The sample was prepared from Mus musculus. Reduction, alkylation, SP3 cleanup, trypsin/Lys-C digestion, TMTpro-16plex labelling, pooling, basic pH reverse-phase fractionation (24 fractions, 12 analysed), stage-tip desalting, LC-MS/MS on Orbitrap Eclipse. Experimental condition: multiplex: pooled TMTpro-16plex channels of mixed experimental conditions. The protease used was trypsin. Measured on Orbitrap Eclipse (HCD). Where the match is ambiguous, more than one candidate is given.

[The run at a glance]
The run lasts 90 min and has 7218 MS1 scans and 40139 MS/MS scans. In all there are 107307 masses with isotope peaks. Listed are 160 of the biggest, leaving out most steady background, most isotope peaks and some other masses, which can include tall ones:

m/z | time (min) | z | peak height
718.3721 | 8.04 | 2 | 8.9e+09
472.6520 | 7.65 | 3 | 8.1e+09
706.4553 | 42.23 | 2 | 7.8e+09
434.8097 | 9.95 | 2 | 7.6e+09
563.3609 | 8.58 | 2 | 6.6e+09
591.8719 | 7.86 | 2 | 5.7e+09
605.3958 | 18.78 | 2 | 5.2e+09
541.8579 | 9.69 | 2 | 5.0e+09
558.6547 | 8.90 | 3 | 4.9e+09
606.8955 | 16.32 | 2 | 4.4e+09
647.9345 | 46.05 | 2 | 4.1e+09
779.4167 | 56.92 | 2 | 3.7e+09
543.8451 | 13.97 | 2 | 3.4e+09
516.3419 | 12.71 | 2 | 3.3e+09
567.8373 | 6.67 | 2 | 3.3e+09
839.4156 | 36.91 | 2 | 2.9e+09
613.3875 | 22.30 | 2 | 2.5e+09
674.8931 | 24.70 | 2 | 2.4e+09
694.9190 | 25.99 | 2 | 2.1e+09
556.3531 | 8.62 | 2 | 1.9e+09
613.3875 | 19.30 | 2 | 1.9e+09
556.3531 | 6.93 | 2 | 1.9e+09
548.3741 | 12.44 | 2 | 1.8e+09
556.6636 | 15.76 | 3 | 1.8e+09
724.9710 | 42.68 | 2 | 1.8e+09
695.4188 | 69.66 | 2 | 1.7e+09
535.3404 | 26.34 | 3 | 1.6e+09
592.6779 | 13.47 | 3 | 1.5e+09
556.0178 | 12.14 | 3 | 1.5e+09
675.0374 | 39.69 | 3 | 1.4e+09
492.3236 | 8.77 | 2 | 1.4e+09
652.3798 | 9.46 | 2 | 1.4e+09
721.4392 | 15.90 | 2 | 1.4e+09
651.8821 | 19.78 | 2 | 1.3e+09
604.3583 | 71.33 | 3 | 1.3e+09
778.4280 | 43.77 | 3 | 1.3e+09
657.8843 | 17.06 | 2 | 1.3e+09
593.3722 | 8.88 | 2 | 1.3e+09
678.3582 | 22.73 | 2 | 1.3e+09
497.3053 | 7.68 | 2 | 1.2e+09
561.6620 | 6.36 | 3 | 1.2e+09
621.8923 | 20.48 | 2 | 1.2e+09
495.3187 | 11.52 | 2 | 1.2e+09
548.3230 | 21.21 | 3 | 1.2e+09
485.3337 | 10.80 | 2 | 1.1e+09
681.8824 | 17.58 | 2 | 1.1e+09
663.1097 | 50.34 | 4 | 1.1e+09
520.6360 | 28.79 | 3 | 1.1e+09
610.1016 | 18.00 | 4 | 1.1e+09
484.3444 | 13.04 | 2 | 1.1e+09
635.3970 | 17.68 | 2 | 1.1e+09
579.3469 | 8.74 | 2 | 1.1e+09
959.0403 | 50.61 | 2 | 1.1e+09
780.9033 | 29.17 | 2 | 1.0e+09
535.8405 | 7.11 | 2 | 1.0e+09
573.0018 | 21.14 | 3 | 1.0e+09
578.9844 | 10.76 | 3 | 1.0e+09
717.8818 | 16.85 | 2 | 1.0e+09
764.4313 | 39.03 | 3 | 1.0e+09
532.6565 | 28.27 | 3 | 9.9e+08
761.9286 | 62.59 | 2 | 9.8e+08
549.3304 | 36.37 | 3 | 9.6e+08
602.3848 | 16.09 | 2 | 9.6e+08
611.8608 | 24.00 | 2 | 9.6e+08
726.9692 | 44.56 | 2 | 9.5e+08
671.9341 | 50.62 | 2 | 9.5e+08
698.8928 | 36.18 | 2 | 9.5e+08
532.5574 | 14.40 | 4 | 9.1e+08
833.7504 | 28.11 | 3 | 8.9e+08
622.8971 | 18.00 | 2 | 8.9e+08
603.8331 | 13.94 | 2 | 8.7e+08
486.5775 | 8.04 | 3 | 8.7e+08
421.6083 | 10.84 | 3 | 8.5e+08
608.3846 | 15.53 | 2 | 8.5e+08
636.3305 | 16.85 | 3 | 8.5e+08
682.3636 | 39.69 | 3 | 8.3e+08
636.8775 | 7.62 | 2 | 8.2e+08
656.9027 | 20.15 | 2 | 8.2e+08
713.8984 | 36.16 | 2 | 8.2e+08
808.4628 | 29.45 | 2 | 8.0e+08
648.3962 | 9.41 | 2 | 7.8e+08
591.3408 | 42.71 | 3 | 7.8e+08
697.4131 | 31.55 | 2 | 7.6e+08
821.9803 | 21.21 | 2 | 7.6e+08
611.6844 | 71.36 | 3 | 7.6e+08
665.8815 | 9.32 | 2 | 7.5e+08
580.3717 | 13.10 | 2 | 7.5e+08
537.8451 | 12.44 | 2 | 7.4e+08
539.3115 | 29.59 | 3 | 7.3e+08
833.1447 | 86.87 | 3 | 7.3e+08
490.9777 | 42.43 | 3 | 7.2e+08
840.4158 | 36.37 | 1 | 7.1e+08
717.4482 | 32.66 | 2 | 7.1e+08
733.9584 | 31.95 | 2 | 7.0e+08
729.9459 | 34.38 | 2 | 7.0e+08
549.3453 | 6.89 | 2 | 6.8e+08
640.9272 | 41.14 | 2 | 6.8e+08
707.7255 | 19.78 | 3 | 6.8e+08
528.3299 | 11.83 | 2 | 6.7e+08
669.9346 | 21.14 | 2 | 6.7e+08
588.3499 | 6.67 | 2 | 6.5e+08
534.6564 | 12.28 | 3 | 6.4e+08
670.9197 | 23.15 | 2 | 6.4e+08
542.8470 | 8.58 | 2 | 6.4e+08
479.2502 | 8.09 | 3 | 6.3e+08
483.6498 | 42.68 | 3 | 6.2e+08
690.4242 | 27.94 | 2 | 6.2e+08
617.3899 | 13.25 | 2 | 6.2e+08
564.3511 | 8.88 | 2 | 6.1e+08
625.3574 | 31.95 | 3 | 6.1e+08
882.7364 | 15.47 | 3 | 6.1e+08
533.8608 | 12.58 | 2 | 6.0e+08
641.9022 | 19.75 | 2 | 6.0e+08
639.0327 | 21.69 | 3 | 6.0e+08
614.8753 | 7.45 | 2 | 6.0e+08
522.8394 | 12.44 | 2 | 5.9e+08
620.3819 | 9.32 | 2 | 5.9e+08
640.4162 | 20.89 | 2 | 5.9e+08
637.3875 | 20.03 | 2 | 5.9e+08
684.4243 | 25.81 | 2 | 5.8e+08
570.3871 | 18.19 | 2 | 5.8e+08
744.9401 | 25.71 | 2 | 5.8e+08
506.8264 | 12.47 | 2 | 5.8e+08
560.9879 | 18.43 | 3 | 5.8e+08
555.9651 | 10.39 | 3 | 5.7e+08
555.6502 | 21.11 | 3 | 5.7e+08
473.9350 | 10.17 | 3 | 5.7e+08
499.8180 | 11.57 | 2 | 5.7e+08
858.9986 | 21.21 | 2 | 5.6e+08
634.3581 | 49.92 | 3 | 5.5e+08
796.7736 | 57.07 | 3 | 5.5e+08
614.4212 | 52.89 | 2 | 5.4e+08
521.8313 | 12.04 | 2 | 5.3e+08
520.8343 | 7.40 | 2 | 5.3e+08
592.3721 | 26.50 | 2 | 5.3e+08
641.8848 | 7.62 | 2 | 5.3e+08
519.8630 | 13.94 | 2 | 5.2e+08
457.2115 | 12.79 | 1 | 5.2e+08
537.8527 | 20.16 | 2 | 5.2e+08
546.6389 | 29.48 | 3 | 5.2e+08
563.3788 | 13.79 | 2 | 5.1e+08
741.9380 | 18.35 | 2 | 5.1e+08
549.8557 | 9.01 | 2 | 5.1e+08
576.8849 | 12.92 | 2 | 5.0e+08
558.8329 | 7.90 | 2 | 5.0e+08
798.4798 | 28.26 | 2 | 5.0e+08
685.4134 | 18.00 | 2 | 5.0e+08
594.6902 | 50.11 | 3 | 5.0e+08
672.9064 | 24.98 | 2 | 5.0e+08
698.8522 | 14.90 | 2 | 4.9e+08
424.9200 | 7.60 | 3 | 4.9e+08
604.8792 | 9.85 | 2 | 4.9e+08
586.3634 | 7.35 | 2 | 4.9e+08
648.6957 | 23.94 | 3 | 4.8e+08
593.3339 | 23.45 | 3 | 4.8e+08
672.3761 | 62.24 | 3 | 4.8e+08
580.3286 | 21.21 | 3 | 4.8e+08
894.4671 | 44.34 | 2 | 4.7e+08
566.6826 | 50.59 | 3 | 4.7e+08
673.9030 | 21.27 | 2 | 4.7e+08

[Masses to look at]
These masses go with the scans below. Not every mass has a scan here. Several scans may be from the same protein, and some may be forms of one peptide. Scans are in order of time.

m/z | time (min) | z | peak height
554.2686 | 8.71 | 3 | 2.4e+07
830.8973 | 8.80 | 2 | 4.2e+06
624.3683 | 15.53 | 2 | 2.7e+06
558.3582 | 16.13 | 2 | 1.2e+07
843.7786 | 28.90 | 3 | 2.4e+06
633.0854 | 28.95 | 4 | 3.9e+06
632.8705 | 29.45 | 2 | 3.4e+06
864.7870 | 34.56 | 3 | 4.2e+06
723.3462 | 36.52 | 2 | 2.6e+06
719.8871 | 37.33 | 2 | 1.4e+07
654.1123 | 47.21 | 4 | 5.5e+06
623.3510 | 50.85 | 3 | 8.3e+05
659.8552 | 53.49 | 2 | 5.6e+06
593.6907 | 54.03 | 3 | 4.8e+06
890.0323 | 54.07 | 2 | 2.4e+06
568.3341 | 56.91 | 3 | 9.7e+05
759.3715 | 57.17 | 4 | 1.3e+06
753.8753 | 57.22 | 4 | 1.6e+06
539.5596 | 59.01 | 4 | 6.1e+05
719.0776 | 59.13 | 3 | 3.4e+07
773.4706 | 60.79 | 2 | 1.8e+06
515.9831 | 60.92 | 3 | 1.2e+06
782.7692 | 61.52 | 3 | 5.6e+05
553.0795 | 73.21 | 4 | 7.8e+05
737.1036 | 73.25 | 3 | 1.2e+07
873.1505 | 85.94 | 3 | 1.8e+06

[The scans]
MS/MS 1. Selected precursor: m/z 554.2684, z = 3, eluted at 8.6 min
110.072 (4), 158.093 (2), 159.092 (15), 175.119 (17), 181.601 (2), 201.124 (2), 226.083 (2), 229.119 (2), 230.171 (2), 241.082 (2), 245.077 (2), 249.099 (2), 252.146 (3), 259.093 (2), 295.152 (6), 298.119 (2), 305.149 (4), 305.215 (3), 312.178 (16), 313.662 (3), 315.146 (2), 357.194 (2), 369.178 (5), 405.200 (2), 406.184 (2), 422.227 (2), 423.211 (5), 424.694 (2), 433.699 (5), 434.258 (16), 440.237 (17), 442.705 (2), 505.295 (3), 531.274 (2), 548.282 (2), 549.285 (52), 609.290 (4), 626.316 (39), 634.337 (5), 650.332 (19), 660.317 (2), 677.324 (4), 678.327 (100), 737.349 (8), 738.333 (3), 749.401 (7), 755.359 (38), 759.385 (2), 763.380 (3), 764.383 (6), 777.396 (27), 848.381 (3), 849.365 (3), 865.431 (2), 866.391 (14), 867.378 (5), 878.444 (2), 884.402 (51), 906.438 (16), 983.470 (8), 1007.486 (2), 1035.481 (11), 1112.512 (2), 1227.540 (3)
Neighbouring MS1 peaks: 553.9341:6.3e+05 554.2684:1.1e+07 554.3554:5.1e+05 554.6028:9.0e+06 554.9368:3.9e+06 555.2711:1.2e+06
Rank 1: [TMTpro]-EDEVEEWQHR
Match probability: 0.99
Protein: Ezrin (Ezr, P26040)
Fragment matches:
H immonium	110.072
y1-NH3	158.093
W immonium	159.092
y1	175.119
int. EV-CO	201.124
int. EV	229.119
int. EE-H2O	241.082
int. DE	245.077
int. EE	259.093
y2-NH3	295.152
y4-NH3 2+	305.149
tag ion	305.215
y2	312.178
y4 2+	313.662
int. WQ	315.146
y5-H2O 2+	369.178
y3-H2O	422.227
y3-NH3	423.211
y6-H2O 2+	433.699
b1	434.258
y3	440.237
y6 2+	442.705
b2-H2O	531.274
b2	549.285
y4-NH3	609.290
y4	626.316
a3	650.332
b3-H2O	660.317
b3	678.327
y5-H2O	737.349
y5-NH3	738.333
a4	749.401
y5	755.359
b4-H2O	759.385
b4	777.396
y6-H2O	866.391
y6-NH3	867.378
a5	878.444
y6	884.402
b5	906.438
y7	983.470
a6	1007.486
b6	1035.481
y8	1112.512
y9	1227.540

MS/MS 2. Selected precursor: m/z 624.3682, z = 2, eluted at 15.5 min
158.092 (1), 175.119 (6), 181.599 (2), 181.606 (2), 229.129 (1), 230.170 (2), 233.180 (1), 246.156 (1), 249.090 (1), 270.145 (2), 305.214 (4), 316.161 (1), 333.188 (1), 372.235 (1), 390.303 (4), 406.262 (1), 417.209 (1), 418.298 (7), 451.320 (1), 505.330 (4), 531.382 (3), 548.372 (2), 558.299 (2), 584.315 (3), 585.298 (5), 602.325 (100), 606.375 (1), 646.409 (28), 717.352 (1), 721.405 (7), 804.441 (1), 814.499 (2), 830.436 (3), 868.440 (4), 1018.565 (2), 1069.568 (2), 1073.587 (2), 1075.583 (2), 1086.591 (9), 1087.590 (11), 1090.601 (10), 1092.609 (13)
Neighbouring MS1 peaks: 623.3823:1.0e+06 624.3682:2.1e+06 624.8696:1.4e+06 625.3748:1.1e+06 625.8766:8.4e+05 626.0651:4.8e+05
Rank 1: [TMTpro]-IIDPATSAR
Match probability: 0.99
Protein: Plectin (Plec, Q9QXS1)
Fragment matches:
y1-NH3	158.092
y1	175.119
y2-NH3	229.129
y2	246.156
int. PAT	270.145
tag ion	305.214
y3-NH3	316.161
y3	333.188
a1	390.303
y4-NH3	417.209
b1	418.298
b2	531.382
y6-H2O	584.315
y6-NH3	585.298
y6	602.325
b3	646.409
y7	717.352
b5	814.499
y8	830.436

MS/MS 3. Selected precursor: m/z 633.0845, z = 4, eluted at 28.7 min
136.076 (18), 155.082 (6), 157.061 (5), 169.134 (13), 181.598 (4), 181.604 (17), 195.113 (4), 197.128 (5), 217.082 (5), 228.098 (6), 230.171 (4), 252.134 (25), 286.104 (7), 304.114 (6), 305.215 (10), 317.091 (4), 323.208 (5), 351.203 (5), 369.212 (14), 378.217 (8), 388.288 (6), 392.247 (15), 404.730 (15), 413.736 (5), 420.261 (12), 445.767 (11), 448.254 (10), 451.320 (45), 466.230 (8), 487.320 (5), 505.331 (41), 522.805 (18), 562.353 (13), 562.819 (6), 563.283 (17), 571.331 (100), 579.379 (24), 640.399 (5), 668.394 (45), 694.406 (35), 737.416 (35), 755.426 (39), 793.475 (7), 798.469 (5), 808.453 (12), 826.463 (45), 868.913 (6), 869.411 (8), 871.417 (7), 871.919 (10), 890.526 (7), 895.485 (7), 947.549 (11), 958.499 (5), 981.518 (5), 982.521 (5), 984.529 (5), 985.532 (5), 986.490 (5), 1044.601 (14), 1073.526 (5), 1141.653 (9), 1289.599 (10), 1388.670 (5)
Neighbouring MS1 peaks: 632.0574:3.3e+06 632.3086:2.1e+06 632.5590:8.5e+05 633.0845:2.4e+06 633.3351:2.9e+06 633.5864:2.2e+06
Rank 1: [TMTpro]-SLYSAC[Carbamidomethyl]SSEVPPGPVDQK[TMTpro]
Match probability: 0.99
Protein: BAG family molecular chaperone regulator 2 (Bag2, Q91YN9)
Fragment matches:
Y immonium	136.076
int. PG	155.082
int. VP-CO	169.134
int. PP	195.113
int. VP	197.128
int. SE	217.082
int. PPG	252.134
int. SSE-H2O	286.104
int. SSE	304.114
tag ion	305.215
int. VPPG	351.203
b1	392.247
y5 2+	445.767
int. PPGPV	448.254
y1	451.320
int. PGPVD	466.230
b2-H2O	487.320
b2	505.331
y7 2+	522.805
y2-NH3	562.353
y8-NH3 2+	562.819
int. PPGPVD	563.283
y8 2+	571.331
y2	579.379
a3	640.399
b3	668.394
y3	694.406
b4-H2O	737.416
b4	755.426
y4	793.475
a5	798.469
b5-H2O	808.453
b5	826.463
y5	890.526
y6	947.549
a6	958.499
b6	986.490
y7	1044.601
b7	1073.526
y8	1141.653
b9	1289.599
b10	1388.670

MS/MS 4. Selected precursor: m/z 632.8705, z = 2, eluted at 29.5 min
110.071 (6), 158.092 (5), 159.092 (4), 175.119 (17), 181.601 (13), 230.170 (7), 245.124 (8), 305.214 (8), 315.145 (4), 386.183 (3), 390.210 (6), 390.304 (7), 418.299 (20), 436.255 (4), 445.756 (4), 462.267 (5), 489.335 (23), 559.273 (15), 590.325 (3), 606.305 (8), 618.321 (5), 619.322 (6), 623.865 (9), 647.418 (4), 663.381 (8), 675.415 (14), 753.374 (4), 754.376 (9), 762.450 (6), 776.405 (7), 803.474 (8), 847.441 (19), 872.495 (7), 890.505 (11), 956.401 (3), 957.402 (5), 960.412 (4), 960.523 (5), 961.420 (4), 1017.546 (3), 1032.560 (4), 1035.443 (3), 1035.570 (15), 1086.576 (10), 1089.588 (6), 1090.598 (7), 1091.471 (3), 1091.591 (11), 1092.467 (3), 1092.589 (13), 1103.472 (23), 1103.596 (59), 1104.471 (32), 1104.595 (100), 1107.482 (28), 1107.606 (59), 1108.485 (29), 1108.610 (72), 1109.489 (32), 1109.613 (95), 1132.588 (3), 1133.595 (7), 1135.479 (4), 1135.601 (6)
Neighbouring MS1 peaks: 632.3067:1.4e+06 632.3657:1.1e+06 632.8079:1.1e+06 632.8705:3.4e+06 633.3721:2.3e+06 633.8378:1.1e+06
Rank 1: [TMTpro]-LAWQSLSR
Match probability: 0.99
Protein: Plectin (Plec, Q9QXS1)
Fragment matches:
y1-NH3	158.092
W immonium	159.092
y1	175.119
y2-NH3	245.124
tag ion	305.214
a1	390.304
b1	418.299
y4	462.267
b2	489.335
y5	590.325
parent-H2O 2+	623.865
a3	647.418
b3	675.415
y6	776.405
b4	803.474
y7	847.441
b5-H2O	872.495
b5	890.505

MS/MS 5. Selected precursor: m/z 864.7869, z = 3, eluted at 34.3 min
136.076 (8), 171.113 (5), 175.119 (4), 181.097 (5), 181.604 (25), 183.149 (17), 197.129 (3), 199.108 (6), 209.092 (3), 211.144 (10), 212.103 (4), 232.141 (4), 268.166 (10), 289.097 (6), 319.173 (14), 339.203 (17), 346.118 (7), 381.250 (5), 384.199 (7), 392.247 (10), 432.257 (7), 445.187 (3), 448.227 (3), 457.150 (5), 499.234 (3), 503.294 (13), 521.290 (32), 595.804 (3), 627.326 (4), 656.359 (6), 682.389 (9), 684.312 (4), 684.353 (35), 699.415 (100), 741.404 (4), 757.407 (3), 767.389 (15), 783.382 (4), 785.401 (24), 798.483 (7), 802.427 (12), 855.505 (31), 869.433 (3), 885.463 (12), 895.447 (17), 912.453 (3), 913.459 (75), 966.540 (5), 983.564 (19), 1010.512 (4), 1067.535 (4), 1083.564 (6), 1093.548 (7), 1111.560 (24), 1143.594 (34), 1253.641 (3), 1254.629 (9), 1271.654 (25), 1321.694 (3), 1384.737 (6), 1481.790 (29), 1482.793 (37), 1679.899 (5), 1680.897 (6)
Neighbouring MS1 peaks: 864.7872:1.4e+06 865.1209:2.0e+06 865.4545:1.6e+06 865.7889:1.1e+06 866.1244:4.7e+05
Rank 1: [TMTpro]-SEYTQPTPIQC[Carbamidomethyl]QGVPVALSGR
Match probability: 0.99
Protein: ATP-dependent RNA helicase DDX42 (Ddx42, Q810A7)
Fragment matches:
Y immonium	136.076
int. VA	171.113
y1	175.119
int. PT-H2O	181.097
int. PI-CO	183.149
int. VP	197.129
int. PT	199.108
int. PI	211.144
y2	232.141
int. PVA	268.166
int. QC[Carbamidomethyl]	289.097
y3	319.173
int. PIQ	339.203
int. C[Carbamidomethyl]QG	346.118
int. PVAL	381.250
b1	392.247
y4	432.257
int. C[Carbamidomethyl]QGV	445.187
int. PIQC[Carbamidomethyl]	499.234
y5	503.294
b2	521.290
y12-H2O 2+	627.326
a3	656.359
y7-NH3	682.389
int. PIQC[Carbamidomethyl]QG	684.312
b3	684.353
y7	699.415
y14 2+	741.404
a4	757.407
b4-H2O	767.389
b4	785.401
y8	798.483
y9	855.505
a5	885.463
b5-H2O	895.447
b5	913.459
y10-NH3	966.540
y10	983.564
b6	1010.512
a7	1083.564
b7-H2O	1093.548
b7	1111.560
y11	1143.594
y12-H2O	1253.641
y12-NH3	1254.629
y12	1271.654
b9	1321.694
y13	1384.737
y14	1481.790
y14 13C	1482.793
y16	1679.899
y16 13C	1680.897

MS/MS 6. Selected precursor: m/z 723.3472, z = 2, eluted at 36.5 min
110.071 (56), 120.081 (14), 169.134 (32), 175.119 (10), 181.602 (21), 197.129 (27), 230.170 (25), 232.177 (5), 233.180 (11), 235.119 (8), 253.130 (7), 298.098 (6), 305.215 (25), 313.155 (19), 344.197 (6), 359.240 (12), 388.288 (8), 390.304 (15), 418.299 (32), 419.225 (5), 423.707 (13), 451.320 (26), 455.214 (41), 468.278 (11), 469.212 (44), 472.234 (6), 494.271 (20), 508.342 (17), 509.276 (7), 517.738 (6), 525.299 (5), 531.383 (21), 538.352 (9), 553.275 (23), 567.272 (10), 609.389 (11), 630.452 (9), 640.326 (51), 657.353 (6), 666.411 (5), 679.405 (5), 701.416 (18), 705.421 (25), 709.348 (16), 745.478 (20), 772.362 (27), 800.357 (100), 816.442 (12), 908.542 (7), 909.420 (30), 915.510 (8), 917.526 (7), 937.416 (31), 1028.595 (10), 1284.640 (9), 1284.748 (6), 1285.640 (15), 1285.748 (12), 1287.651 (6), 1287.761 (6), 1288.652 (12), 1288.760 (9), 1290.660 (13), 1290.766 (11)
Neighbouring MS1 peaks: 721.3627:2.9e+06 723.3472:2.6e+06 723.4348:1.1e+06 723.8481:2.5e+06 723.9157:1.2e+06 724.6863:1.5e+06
Rank 1: [TMTpro]-YGDC[Carbamidomethyl]HPVFF
Match probability: 0.99
Protein: FAS-associated factor 1 (Faf1, P54731)
Fragment matches:
H immonium	110.071
F immonium	120.081
tag ion	305.215
y2	313.155
int. PVF	344.197
b1	468.278
b5 2+	469.212
y4	509.276
b6 2+	517.738
b2	525.299
b7 2+	567.272
b3	640.326
a4	772.362
b4	800.357
a5	909.420
b5	937.416

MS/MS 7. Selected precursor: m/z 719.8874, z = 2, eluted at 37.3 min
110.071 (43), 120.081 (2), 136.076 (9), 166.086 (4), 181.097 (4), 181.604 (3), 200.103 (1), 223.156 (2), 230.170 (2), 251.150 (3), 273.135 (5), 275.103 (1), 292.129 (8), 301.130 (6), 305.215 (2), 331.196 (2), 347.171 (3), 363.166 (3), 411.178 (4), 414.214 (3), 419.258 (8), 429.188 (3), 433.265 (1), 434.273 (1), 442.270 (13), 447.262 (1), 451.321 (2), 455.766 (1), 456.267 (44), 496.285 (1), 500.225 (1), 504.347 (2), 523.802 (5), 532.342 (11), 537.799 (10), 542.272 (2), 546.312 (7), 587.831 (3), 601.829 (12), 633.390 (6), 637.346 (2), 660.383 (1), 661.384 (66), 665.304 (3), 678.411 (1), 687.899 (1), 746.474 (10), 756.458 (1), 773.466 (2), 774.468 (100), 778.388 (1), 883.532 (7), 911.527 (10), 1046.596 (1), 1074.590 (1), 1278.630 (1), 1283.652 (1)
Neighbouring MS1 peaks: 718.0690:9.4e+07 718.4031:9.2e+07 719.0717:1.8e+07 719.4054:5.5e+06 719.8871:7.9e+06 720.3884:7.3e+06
Rank 1: [TMTpro]-NLELHYQAF
Match probability: 0.99
Protein: Plectin (Plec, Q9QXS1)
Fragment matches:
H immonium	110.071
F immonium	120.081
Y immonium	136.076
y1	166.086
int. QA	200.103
int. LH-CO	223.156
int. LH	251.150
int. HY-CO	273.135
int. YQ	292.129
int. HY	301.130
tag ion	305.215
y3-H2O	347.171
int. YQA	363.166
int. LHY	414.214
b1	419.258
int. HYQ	429.188
b5-H2O 2+	447.262
b5 2+	456.267
int. HYQA	500.225
a2	504.347
b2	532.342
b6 2+	537.799
int. LHYQ	542.272
b7 2+	601.829
a3	633.390
b8 2+	637.346
b3	661.384
y5	665.304
a4	746.474
b4-H2O	756.458
b4	774.468
y6	778.388
a5	883.532
b5	911.527
a6	1046.596
b6	1074.590

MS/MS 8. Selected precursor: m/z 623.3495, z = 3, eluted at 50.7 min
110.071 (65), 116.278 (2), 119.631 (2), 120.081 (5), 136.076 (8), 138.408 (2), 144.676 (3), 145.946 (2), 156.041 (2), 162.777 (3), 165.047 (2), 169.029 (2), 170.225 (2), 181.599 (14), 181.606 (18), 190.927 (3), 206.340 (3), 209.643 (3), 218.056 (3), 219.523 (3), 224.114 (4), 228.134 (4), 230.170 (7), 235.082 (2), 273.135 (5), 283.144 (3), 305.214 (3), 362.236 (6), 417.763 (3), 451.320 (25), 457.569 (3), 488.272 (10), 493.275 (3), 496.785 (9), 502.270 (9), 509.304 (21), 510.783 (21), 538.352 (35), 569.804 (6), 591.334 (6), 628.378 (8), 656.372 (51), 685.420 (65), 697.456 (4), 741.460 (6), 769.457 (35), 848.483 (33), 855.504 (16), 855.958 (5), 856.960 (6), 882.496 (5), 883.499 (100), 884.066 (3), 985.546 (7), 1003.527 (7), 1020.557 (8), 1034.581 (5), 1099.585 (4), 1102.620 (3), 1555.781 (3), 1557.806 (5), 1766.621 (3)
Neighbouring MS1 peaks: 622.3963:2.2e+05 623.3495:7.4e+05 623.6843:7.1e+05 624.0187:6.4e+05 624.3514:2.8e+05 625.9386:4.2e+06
Rank 1: [TMTpro]-GFFLNHYFSK[TMTpro]
Match probability: 0.99
Protein: Prostaglandin reductase-3 (Ptgr3, Q8BGC4)
Fragment matches:
H immonium	110.071
F immonium	120.081
Y immonium	136.076
int. LN	228.134
tag ion	305.214
b1	362.236
y1	451.320
y5 2+	493.275
b6-NH3 2+	502.270
b2	509.304
b6 2+	510.783
y2	538.352
a3	628.378
b3	656.372
y3	685.420
a4	741.460
b4	769.457
y4	848.483
a5	855.504
b5	883.499
y5	985.546
b6-NH3	1003.527
b6	1020.557
y6	1099.585

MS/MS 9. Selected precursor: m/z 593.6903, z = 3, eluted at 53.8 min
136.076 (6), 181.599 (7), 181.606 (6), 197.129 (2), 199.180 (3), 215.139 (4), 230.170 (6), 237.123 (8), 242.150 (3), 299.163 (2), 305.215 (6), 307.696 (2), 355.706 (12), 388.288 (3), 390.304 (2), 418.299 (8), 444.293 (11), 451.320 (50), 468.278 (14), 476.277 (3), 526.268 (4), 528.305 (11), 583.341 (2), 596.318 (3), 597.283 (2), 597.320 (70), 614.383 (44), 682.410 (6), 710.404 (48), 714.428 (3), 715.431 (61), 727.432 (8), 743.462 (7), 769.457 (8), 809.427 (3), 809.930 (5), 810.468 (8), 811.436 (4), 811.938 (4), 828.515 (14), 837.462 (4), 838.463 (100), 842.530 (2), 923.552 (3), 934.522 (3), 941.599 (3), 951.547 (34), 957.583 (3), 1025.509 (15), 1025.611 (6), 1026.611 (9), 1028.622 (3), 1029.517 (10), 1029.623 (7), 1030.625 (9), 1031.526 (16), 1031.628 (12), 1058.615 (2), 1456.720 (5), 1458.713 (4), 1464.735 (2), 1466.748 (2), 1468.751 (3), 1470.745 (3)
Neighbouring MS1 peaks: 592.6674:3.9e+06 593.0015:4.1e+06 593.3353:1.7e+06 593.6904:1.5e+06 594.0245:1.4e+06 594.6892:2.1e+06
Rank 1: [TMTpro]-YELQLITYK[TMTpro]
Match probability: 0.99
Protein: Plectin (Plec, Q9QXS1)
Fragment matches:
Y immonium	136.076
int. IT-H2O	197.129
int. IT	215.139
int. LQ	242.150
tag ion	305.215
y2 2+	307.696
y1	451.320
b1	468.278
b2	597.320
y2	614.383
a3	682.410
b3	710.404
y3	715.431
a4	810.468
y4	828.515
b4	838.463
a5	923.552
b5-NH3	934.522
y5	941.599
b5	951.547

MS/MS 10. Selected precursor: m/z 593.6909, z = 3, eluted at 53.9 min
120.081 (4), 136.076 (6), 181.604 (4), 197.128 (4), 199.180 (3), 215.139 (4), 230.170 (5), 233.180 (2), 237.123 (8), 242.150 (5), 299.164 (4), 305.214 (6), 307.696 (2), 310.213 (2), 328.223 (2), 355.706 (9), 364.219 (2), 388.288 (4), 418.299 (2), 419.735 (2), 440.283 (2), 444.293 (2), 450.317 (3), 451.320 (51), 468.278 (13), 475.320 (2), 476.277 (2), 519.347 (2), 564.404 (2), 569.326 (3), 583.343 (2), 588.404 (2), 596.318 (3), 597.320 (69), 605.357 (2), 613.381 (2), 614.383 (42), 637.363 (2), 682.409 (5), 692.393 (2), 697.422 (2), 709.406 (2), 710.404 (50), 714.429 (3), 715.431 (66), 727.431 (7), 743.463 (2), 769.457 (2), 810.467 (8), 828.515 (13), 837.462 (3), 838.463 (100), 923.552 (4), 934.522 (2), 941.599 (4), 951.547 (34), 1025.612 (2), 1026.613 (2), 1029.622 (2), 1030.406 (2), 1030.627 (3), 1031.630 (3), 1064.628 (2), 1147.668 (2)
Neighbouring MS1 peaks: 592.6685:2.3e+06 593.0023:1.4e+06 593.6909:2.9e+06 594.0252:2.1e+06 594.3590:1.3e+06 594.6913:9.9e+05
The same precursor as scan 9 and at about the same time. The peaks in common include scan 9's b4, b5, y1, y2, y2 2+, y3, y4 and y5.
Rank 1: [TMTpro]-YELQLITYK[TMTpro]
Match probability: 0.99
Protein: Plectin (Plec, Q9QXS1)
Fragment matches:
Y immonium	136.076
int. IT-H2O	197.128
int. IT	215.139
int. LQ	242.150
tag ion	305.214
y2 2+	307.696
int. LIT-H2O	310.213
int. LIT	328.223
a1	440.283
y1	451.320
b1	468.278
a2	569.326
b2	597.320
y2	614.383
a3	682.409
b3-H2O	692.393
y3-H2O	697.422
b3	710.404
y3	715.431
a4	810.467
y4	828.515
b4	838.463
a5	923.552
b5-NH3	934.522
y5	941.599
b5	951.547
b6	1064.628
b7-H2O	1147.668

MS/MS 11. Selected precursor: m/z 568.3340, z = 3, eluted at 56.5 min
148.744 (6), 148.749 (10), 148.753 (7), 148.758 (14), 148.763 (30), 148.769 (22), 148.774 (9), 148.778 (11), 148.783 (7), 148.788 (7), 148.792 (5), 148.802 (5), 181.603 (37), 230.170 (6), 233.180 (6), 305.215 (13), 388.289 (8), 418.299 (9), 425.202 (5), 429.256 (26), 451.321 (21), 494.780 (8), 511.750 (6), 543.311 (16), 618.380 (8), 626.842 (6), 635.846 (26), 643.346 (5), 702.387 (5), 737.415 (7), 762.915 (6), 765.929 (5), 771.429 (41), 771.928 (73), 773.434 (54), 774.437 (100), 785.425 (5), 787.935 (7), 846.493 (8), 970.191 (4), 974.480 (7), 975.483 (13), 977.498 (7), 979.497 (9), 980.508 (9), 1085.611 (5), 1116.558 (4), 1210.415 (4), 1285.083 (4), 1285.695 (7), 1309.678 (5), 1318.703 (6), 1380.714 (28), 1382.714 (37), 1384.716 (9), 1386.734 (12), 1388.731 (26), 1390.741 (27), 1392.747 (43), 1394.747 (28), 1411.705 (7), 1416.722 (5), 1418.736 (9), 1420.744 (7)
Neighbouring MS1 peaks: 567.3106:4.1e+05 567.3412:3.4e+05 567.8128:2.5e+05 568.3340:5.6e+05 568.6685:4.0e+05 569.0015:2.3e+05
Rank 1: none found

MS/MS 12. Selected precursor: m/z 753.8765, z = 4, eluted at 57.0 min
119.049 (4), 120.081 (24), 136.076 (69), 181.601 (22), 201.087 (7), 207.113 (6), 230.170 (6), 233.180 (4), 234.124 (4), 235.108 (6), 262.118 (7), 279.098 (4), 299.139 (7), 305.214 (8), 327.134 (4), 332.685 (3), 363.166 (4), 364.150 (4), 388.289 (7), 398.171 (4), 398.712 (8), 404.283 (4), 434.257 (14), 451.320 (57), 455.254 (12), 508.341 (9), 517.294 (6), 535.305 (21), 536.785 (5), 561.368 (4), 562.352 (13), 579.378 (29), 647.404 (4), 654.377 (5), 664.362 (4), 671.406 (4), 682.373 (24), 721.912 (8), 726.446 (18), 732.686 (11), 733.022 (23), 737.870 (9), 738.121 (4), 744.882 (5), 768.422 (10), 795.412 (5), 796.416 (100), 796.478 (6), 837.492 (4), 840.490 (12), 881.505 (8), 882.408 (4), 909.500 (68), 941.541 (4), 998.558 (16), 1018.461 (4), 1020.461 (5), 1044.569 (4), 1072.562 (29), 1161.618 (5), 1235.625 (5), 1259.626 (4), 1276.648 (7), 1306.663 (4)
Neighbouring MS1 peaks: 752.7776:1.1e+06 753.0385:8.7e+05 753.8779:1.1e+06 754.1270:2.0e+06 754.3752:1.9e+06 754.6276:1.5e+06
Rank 1: [TMTpro]-ETFNLYYAESDVDYGTNFQK[TMTpro]
Match probability: 0.99
Protein: Ephrin type-A receptor 2 (Epha2, Q03145)
Fragment matches:
F immonium	120.081
Y immonium	136.076
int. AE	201.087
int. YA-CO	207.113
int. FN-CO	234.124
int. YA	235.108
int. FN	262.118
int. DY	279.098
int. YY-CO	299.139
tag ion	305.214
int. YY	327.134
int. TFN	363.166
int. YAE	364.150
int. YYA	398.171
b1	434.257
y1	451.320
b2-H2O	517.294
b2	535.305
y2-H2O	561.368
y2-NH3	562.352
y2	579.378
a3	654.377
b3-H2O	664.362
b3	682.373
y3	726.446
a4	768.422
b4	796.416
y4	840.490
a5	881.505
b5	909.500
y5	941.541
y6	998.558
a6	1044.569
b6	1072.562
y7	1161.618
b7	1235.625
y8-NH3	1259.626
y8	1276.648
b8	1306.663

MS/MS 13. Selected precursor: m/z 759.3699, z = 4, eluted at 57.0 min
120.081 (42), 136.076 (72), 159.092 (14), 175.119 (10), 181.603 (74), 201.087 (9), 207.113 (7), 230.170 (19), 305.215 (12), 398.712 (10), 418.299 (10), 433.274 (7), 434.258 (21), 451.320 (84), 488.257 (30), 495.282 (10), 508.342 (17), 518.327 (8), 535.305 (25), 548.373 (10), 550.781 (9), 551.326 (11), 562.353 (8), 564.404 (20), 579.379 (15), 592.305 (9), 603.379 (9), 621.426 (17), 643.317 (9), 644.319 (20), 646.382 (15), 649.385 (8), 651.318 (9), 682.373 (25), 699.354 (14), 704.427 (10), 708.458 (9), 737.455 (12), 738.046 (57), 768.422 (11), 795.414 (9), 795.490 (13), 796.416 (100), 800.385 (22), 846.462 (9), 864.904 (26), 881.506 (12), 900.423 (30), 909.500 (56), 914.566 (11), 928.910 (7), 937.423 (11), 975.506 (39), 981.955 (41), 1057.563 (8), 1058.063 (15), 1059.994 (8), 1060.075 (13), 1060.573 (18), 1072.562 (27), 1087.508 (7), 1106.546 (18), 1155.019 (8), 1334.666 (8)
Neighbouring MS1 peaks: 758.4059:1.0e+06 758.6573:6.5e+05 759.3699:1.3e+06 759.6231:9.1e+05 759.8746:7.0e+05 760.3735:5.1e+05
Relative to scan 12, the neutral mass is about 21.97 Da heavier. Recurring here: scan 12's b1, b2, b3, b4, b5, b6, y1 and y2.
Rank 1: [TMTpro]-ETFNLYYAESDVDYGTNFQK[TMTpro] with a sodium ion in place of a proton (+21.982 Da); the site is not settled
Match probability: 0.90
Protein: Ephrin type-A receptor 2 (Epha2, Q03145)
Fragment matches:
F immonium	120.081
Y immonium	136.076
int. AE	201.087
tag ion	305.215
b1	434.258
y1	451.320
b2	535.305
y2-NH3	562.353
y2	579.379
b3	682.373
y9 2+	699.354
a4	768.422
b4	796.416
y11 2+	800.385
y12 2+	864.904
a5	881.506
y13 2+	900.423
b5	909.500
y14 2+	981.955
b6	1072.562

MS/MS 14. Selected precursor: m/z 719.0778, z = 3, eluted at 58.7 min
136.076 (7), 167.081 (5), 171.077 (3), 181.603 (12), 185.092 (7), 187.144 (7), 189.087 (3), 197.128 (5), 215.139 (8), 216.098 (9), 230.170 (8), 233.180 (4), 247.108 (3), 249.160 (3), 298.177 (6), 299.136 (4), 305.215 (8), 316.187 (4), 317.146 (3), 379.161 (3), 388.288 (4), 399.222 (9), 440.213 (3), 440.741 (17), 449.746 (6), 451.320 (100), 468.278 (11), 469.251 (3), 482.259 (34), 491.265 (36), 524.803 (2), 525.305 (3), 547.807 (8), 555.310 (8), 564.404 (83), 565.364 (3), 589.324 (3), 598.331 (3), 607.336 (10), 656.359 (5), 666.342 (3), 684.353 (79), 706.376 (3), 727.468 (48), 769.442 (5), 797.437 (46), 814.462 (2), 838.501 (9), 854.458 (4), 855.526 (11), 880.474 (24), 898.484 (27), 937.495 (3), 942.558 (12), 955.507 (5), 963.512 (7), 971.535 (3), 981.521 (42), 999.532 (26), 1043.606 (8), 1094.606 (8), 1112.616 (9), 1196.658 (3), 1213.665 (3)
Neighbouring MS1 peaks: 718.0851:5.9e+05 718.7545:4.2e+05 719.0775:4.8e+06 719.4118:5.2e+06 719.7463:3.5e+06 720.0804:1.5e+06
Rank 1: [TMTpro]-YSELTTLTSQYIK[TMTpro]
Match probability: 0.99
Protein: Plectin (Plec, Q9QXS1)
Fragment matches:
Y immonium	136.076
int. TS-H2O	171.077
int. LT-CO	187.144
int. TS	189.087
int. LT-H2O	197.128
int. LT	215.139
int. SQ	216.098
int. LTT-H2O	298.177
int. TSQ-H2O	299.136
tag ion	305.215
int. LTT	316.187
int. TSQ	317.146
int. SQY	379.161
y1	451.320
b1	468.278
b2	555.310
y2	564.404
a3	656.359
b3-H2O	666.342
b3	684.353
y3	727.468
a4	769.442
b4	797.437
y4-NH3	838.501
y4	855.526
b5-H2O	880.474
b5	898.484
y5	942.558
a6	971.535
b6-H2O	981.521
b6	999.532
y6	1043.606
b7-H2O	1094.606
b7	1112.616
b8	1213.665

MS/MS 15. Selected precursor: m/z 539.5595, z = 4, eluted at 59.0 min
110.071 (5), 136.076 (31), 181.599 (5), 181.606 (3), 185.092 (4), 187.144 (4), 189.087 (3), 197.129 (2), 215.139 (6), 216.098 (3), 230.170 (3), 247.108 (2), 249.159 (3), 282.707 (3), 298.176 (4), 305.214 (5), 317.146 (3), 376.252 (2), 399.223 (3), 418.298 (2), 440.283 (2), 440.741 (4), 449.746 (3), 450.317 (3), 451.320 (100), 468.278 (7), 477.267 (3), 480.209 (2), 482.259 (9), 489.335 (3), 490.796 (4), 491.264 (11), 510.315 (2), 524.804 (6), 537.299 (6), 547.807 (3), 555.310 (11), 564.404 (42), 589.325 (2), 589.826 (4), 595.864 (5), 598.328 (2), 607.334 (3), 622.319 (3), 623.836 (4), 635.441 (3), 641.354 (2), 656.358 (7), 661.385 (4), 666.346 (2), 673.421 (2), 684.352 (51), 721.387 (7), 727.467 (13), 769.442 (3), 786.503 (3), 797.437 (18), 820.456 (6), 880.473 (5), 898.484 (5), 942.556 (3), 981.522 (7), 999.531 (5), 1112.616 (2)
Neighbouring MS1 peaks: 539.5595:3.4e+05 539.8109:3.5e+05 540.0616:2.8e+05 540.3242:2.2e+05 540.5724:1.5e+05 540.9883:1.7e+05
Same neutral mass as scan 14, at another charge and at about the same time. Shared peaks include scan 14's b4, b5, b6, b7, y1, y2, y3 and y5.
Rank 1: [TMTpro]-YSELTTLTSQYIK[TMTpro]
Match probability: 0.99
Protein: Plectin (Plec, Q9QXS1)
Fragment matches:
Y immonium	136.076
int. LT-CO	187.144
int. TS	189.087
int. LT-H2O	197.129
int. LT	215.139
int. SQ	216.098
y2 2+	282.707
tag ion	305.214
int. TSQ	317.146
a1	440.283
y1	451.320
b1	468.278
int. TSQY	480.209
b2-H2O	537.299
b2	555.310
y2	564.404
a3	656.358
b3-H2O	666.346
b3	684.352
y3	727.467
a4	769.442
b4	797.437
b5-H2O	880.473
b5	898.484
y5	942.556
b6-H2O	981.522
b6	999.531
b7	1112.616

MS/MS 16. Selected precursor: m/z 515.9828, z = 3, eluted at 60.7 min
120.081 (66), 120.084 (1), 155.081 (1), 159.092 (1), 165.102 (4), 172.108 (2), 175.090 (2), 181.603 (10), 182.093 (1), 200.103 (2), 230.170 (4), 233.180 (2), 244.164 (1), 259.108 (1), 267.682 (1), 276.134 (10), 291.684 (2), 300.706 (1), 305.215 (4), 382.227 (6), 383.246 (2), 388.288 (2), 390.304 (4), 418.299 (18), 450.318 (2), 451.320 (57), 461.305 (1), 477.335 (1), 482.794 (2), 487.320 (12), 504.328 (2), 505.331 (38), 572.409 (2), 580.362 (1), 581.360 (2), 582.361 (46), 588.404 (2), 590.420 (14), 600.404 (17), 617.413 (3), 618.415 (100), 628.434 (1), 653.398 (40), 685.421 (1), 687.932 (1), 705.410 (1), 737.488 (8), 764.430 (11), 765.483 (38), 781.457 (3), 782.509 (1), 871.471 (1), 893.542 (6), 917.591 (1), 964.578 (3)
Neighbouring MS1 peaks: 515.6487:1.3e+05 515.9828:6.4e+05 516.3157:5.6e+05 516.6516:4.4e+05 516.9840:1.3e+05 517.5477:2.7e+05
Rank 1: [TMTpro]-ISLFQAMK[TMTpro]
Match probability: 0.99
Protein: Plectin (Plec, Q9QXS1)
Fragment matches:
F immonium	120.081
int. QA-CO	172.108
int. QA	200.103
int. FQ	276.134
y2 2+	291.684
tag ion	305.215
a1	390.304
b1	418.299
y1	451.320
a2	477.335
b2-H2O	487.320
b2	505.331
y2	582.361
a3	590.420
b3-H2O	600.404
b3	618.415
y3	653.398
a4	737.488
y4-NH3	764.430
b4	765.483
y4	781.457
b5	893.542
b6	964.578

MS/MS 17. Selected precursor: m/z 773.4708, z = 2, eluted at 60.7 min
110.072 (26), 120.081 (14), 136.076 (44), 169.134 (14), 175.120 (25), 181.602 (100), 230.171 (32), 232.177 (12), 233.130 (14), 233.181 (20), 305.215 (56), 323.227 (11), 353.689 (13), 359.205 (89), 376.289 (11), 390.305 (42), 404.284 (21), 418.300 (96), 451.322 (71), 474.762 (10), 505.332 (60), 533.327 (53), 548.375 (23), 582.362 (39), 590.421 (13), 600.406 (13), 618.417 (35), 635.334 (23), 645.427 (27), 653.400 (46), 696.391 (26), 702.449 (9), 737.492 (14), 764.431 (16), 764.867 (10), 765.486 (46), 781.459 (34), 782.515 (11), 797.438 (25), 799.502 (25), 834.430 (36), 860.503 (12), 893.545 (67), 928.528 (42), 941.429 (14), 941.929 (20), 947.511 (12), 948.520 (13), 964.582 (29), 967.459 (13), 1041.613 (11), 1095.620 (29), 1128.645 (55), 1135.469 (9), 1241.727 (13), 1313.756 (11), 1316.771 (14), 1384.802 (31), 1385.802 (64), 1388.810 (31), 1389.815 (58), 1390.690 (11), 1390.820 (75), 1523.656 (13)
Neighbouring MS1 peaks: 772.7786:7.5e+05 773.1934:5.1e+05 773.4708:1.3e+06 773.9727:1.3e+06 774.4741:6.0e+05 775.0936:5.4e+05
The same neutral mass as scan 16, in a different charge state and at about the same time. The peaks in common include that scan's b3, b4, b5, b6, y1, y2, y3 and y4.
Rank 1: [TMTpro]-ISLFQAMK[TMTpro]
Match probability: 0.99
Protein: Plectin (Plec, Q9QXS1)
Fragment matches:
F immonium	120.081
tag ion	305.215
a1	390.305
b1	418.300
y1	451.322
b2	505.332
y2	582.362
a3	590.421
b3-H2O	600.406
b3	618.417
y3	653.400
a4	737.492
y4-NH3	764.431
b4	765.486
y4	781.459
b5	893.545
y5	928.528
b6	964.582
y6	1041.613
b7	1095.620
y7	1128.645

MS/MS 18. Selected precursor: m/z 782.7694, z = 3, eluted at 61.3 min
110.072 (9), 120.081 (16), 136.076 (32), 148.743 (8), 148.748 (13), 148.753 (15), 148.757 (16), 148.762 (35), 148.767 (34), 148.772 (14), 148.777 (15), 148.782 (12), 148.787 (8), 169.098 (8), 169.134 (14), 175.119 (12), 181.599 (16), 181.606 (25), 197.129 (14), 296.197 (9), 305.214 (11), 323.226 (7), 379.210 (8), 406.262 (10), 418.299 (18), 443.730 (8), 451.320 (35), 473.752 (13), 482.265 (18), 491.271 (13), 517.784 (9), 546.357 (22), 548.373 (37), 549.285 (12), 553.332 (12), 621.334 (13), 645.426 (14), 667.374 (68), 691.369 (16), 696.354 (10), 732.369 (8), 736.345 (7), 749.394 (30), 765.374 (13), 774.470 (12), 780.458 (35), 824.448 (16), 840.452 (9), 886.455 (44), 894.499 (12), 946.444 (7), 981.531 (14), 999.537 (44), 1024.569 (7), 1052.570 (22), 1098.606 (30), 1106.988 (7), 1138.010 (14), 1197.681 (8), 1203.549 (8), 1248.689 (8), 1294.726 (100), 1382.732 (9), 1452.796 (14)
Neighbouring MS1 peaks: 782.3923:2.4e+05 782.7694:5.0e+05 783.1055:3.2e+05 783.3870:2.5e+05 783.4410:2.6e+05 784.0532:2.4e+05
Rank 1: [TMTpro]-TFNLNSAPVVLHQEFLGR
Match probability: 0.99
Protein: All trans-polyprenyl-diphosphate synthase PDSS2 (Pdss2, Q33DR3)
Fragment matches:
H immonium	110.072
F immonium	120.081
int. AP	169.098
int. PV-CO	169.134
y1	175.119
int. PV	197.129
int. PVV	296.197
tag ion	305.214
int. LHQ	379.210
b1	406.262
y7 2+	443.730
y8-H2O 2+	491.271
b2	553.332
y5	621.334
b3	667.374
y6-NH3	732.369
y6	749.394
b4	780.458
y7	886.455
b5	894.499
b6	981.531
y8	999.537
a7	1024.569
b7	1052.570
y9	1098.606
y10	1197.681
b9	1248.689
y11	1294.726
y13	1452.796

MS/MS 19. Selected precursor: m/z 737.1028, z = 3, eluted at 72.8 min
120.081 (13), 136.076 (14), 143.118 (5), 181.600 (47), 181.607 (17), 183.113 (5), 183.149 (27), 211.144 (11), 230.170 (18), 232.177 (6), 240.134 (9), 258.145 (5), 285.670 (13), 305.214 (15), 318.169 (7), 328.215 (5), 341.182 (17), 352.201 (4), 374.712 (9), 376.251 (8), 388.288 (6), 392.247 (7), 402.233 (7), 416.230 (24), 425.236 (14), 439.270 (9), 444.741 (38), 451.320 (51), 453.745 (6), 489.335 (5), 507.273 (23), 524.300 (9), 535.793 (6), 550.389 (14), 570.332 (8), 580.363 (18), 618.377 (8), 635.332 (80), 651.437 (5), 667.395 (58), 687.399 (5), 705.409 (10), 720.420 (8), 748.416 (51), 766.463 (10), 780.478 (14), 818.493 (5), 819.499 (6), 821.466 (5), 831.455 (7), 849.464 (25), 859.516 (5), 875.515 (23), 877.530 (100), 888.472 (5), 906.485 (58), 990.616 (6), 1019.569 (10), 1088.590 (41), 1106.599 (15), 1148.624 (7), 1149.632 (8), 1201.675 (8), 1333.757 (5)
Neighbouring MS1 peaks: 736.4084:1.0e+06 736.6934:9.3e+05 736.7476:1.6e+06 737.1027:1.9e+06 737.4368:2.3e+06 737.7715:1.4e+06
Rank 1: [TMTpro]-SDQLTGLSLLPLSEK[TMTpro]
Match probability: 0.99
Protein: Plectin (Plec, Q9QXS1)
Fragment matches:
int. LP-CO	183.149
int. LP	211.144
int. GLS-H2O	240.134
int. GLS	258.145
tag ion	305.214
b1	392.247
y5 2+	439.270
y1	451.320
b2	507.273
y2	580.363
b3	635.332
y3	667.395
a4	720.420
b4	748.416
y4	780.478
a5	821.466
b5-H2O	831.455
b5	849.464
y5-H2O	859.516
y5	877.530
b6-H2O	888.472
b6	906.485
y6	990.616
b7	1019.569
b8-H2O	1088.590
b8	1106.599
b9-H2O	1201.675

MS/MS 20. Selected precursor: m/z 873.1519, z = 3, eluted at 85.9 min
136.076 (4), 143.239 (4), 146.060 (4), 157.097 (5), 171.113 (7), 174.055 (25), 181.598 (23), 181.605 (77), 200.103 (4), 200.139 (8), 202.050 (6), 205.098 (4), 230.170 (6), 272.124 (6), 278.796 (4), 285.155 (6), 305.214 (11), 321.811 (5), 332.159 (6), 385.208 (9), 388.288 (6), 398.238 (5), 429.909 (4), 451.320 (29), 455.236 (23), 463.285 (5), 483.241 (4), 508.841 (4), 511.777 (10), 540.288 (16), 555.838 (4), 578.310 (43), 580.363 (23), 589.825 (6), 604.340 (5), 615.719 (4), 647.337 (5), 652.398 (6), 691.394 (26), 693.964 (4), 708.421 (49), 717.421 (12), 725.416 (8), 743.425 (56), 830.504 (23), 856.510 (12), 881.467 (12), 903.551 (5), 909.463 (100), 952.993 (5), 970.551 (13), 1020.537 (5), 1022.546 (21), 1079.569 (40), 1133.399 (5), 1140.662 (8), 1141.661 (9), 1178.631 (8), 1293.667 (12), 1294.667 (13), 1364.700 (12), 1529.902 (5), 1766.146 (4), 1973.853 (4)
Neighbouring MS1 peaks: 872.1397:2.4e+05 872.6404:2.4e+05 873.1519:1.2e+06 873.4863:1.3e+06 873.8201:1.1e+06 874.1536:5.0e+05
Rank 1: [TMTpro]-GTDLW[Dioxidation]LGVDALGLNIYEK[TMTpro]
Match probability: 0.90
Protein: Ezrin (Ezr, P26040)
Fragment matches:
Y immonium	136.076
int. GV	157.097
int. LG	171.113
int. GVD	272.124
int. GLN	285.155
tag ion	305.214
int. LW[Dioxidation]	332.159
int. LGVD	385.208
int. LGLN	398.238
y1	451.320
b2	463.285
b3	578.310
y2	580.363
b4	691.394
y3-H2O	725.416
y3	743.425
y4	856.510
a5	881.467
b5	909.463
y5	970.551
b6	1022.546
b7	1079.569
y7	1140.662
y7 13C	1141.661
b8	1178.631
b9	1293.667
b9 13C	1294.667
b10	1364.700

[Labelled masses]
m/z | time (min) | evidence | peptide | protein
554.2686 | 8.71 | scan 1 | [TMTpro]-EDEVEEWQHR | Ezr
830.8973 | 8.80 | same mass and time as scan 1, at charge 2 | [TMTpro]-EDEVEEWQHR | Ezr
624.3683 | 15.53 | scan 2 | [TMTpro]-IIDPATSAR | Plec
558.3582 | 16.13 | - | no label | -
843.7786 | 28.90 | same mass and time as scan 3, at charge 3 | [TMTpro]-SLYSAC[Carbamidomethyl]SSEVPPGPVDQK[TMTpro] | Bag2
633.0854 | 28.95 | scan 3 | [TMTpro]-SLYSAC[Carbamidomethyl]SSEVPPGPVDQK[TMTpro] | Bag2
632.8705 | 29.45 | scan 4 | [TMTpro]-LAWQSLSR | Plec
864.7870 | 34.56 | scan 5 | [TMTpro]-SEYTQPTPIQC[Carbamidomethyl]QGVPVALSGR | Ddx42
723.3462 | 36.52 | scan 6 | [TMTpro]-YGDC[Carbamidomethyl]HPVFF | Faf1
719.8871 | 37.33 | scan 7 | [TMTpro]-NLELHYQAF | Plec
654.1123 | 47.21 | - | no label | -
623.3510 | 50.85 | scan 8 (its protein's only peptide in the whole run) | [TMTpro]-GFFLNHYFSK[TMTpro] | Ptgr3 (rests on one peptide)
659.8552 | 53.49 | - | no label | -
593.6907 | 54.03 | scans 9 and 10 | [TMTpro]-YELQLITYK[TMTpro] | Plec
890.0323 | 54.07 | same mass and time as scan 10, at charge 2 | [TMTpro]-YELQLITYK[TMTpro] | Plec
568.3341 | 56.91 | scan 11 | no label | -
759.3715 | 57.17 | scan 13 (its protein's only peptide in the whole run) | [TMTpro]-ETFNLYYAESDVDYGTNFQK[TMTpro] with a sodium ion in place of a proton (+21.982 Da); the site is not settled | Epha2 (rests on one peptide)
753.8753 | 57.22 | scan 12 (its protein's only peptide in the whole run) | [TMTpro]-ETFNLYYAESDVDYGTNFQK[TMTpro] | Epha2 (rests on one peptide)
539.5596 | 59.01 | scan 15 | [TMTpro]-YSELTTLTSQYIK[TMTpro] | Plec
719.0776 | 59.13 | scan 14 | [TMTpro]-YSELTTLTSQYIK[TMTpro] | Plec
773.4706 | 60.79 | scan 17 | [TMTpro]-ISLFQAMK[TMTpro] | Plec
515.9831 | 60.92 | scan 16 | [TMTpro]-ISLFQAMK[TMTpro] | Plec
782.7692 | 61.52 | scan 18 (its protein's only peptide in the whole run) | [TMTpro]-TFNLNSAPVVLHQEFLGR | Pdss2 (rests on one peptide)
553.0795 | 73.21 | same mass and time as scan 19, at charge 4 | [TMTpro]-SDQLTGLSLLPLSEK[TMTpro] | Plec
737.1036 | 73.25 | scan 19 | [TMTpro]-SDQLTGLSLLPLSEK[TMTpro] | Plec
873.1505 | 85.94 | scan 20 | [TMTpro]-GTDLW[Dioxidation]LGVDALGLNIYEK[TMTpro] | Ezr

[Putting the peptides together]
- Scans 1 and 20: 2 peptides of Ezrin (Ezr, P26040). These scans cover residues 213-230 and 439-448 of its 586 residues.
- Scans 2, 4, 7, 9, 10, 14, 15, 16, 17 and 19: 7 peptides of Plectin (Plec, Q9QXS1). These scans cover residues 1039-1046, 1073-1081, 1427-1435, 1468-1480, 2930-2937, 3211-3219 and 3345-3359 of its 4691 residues.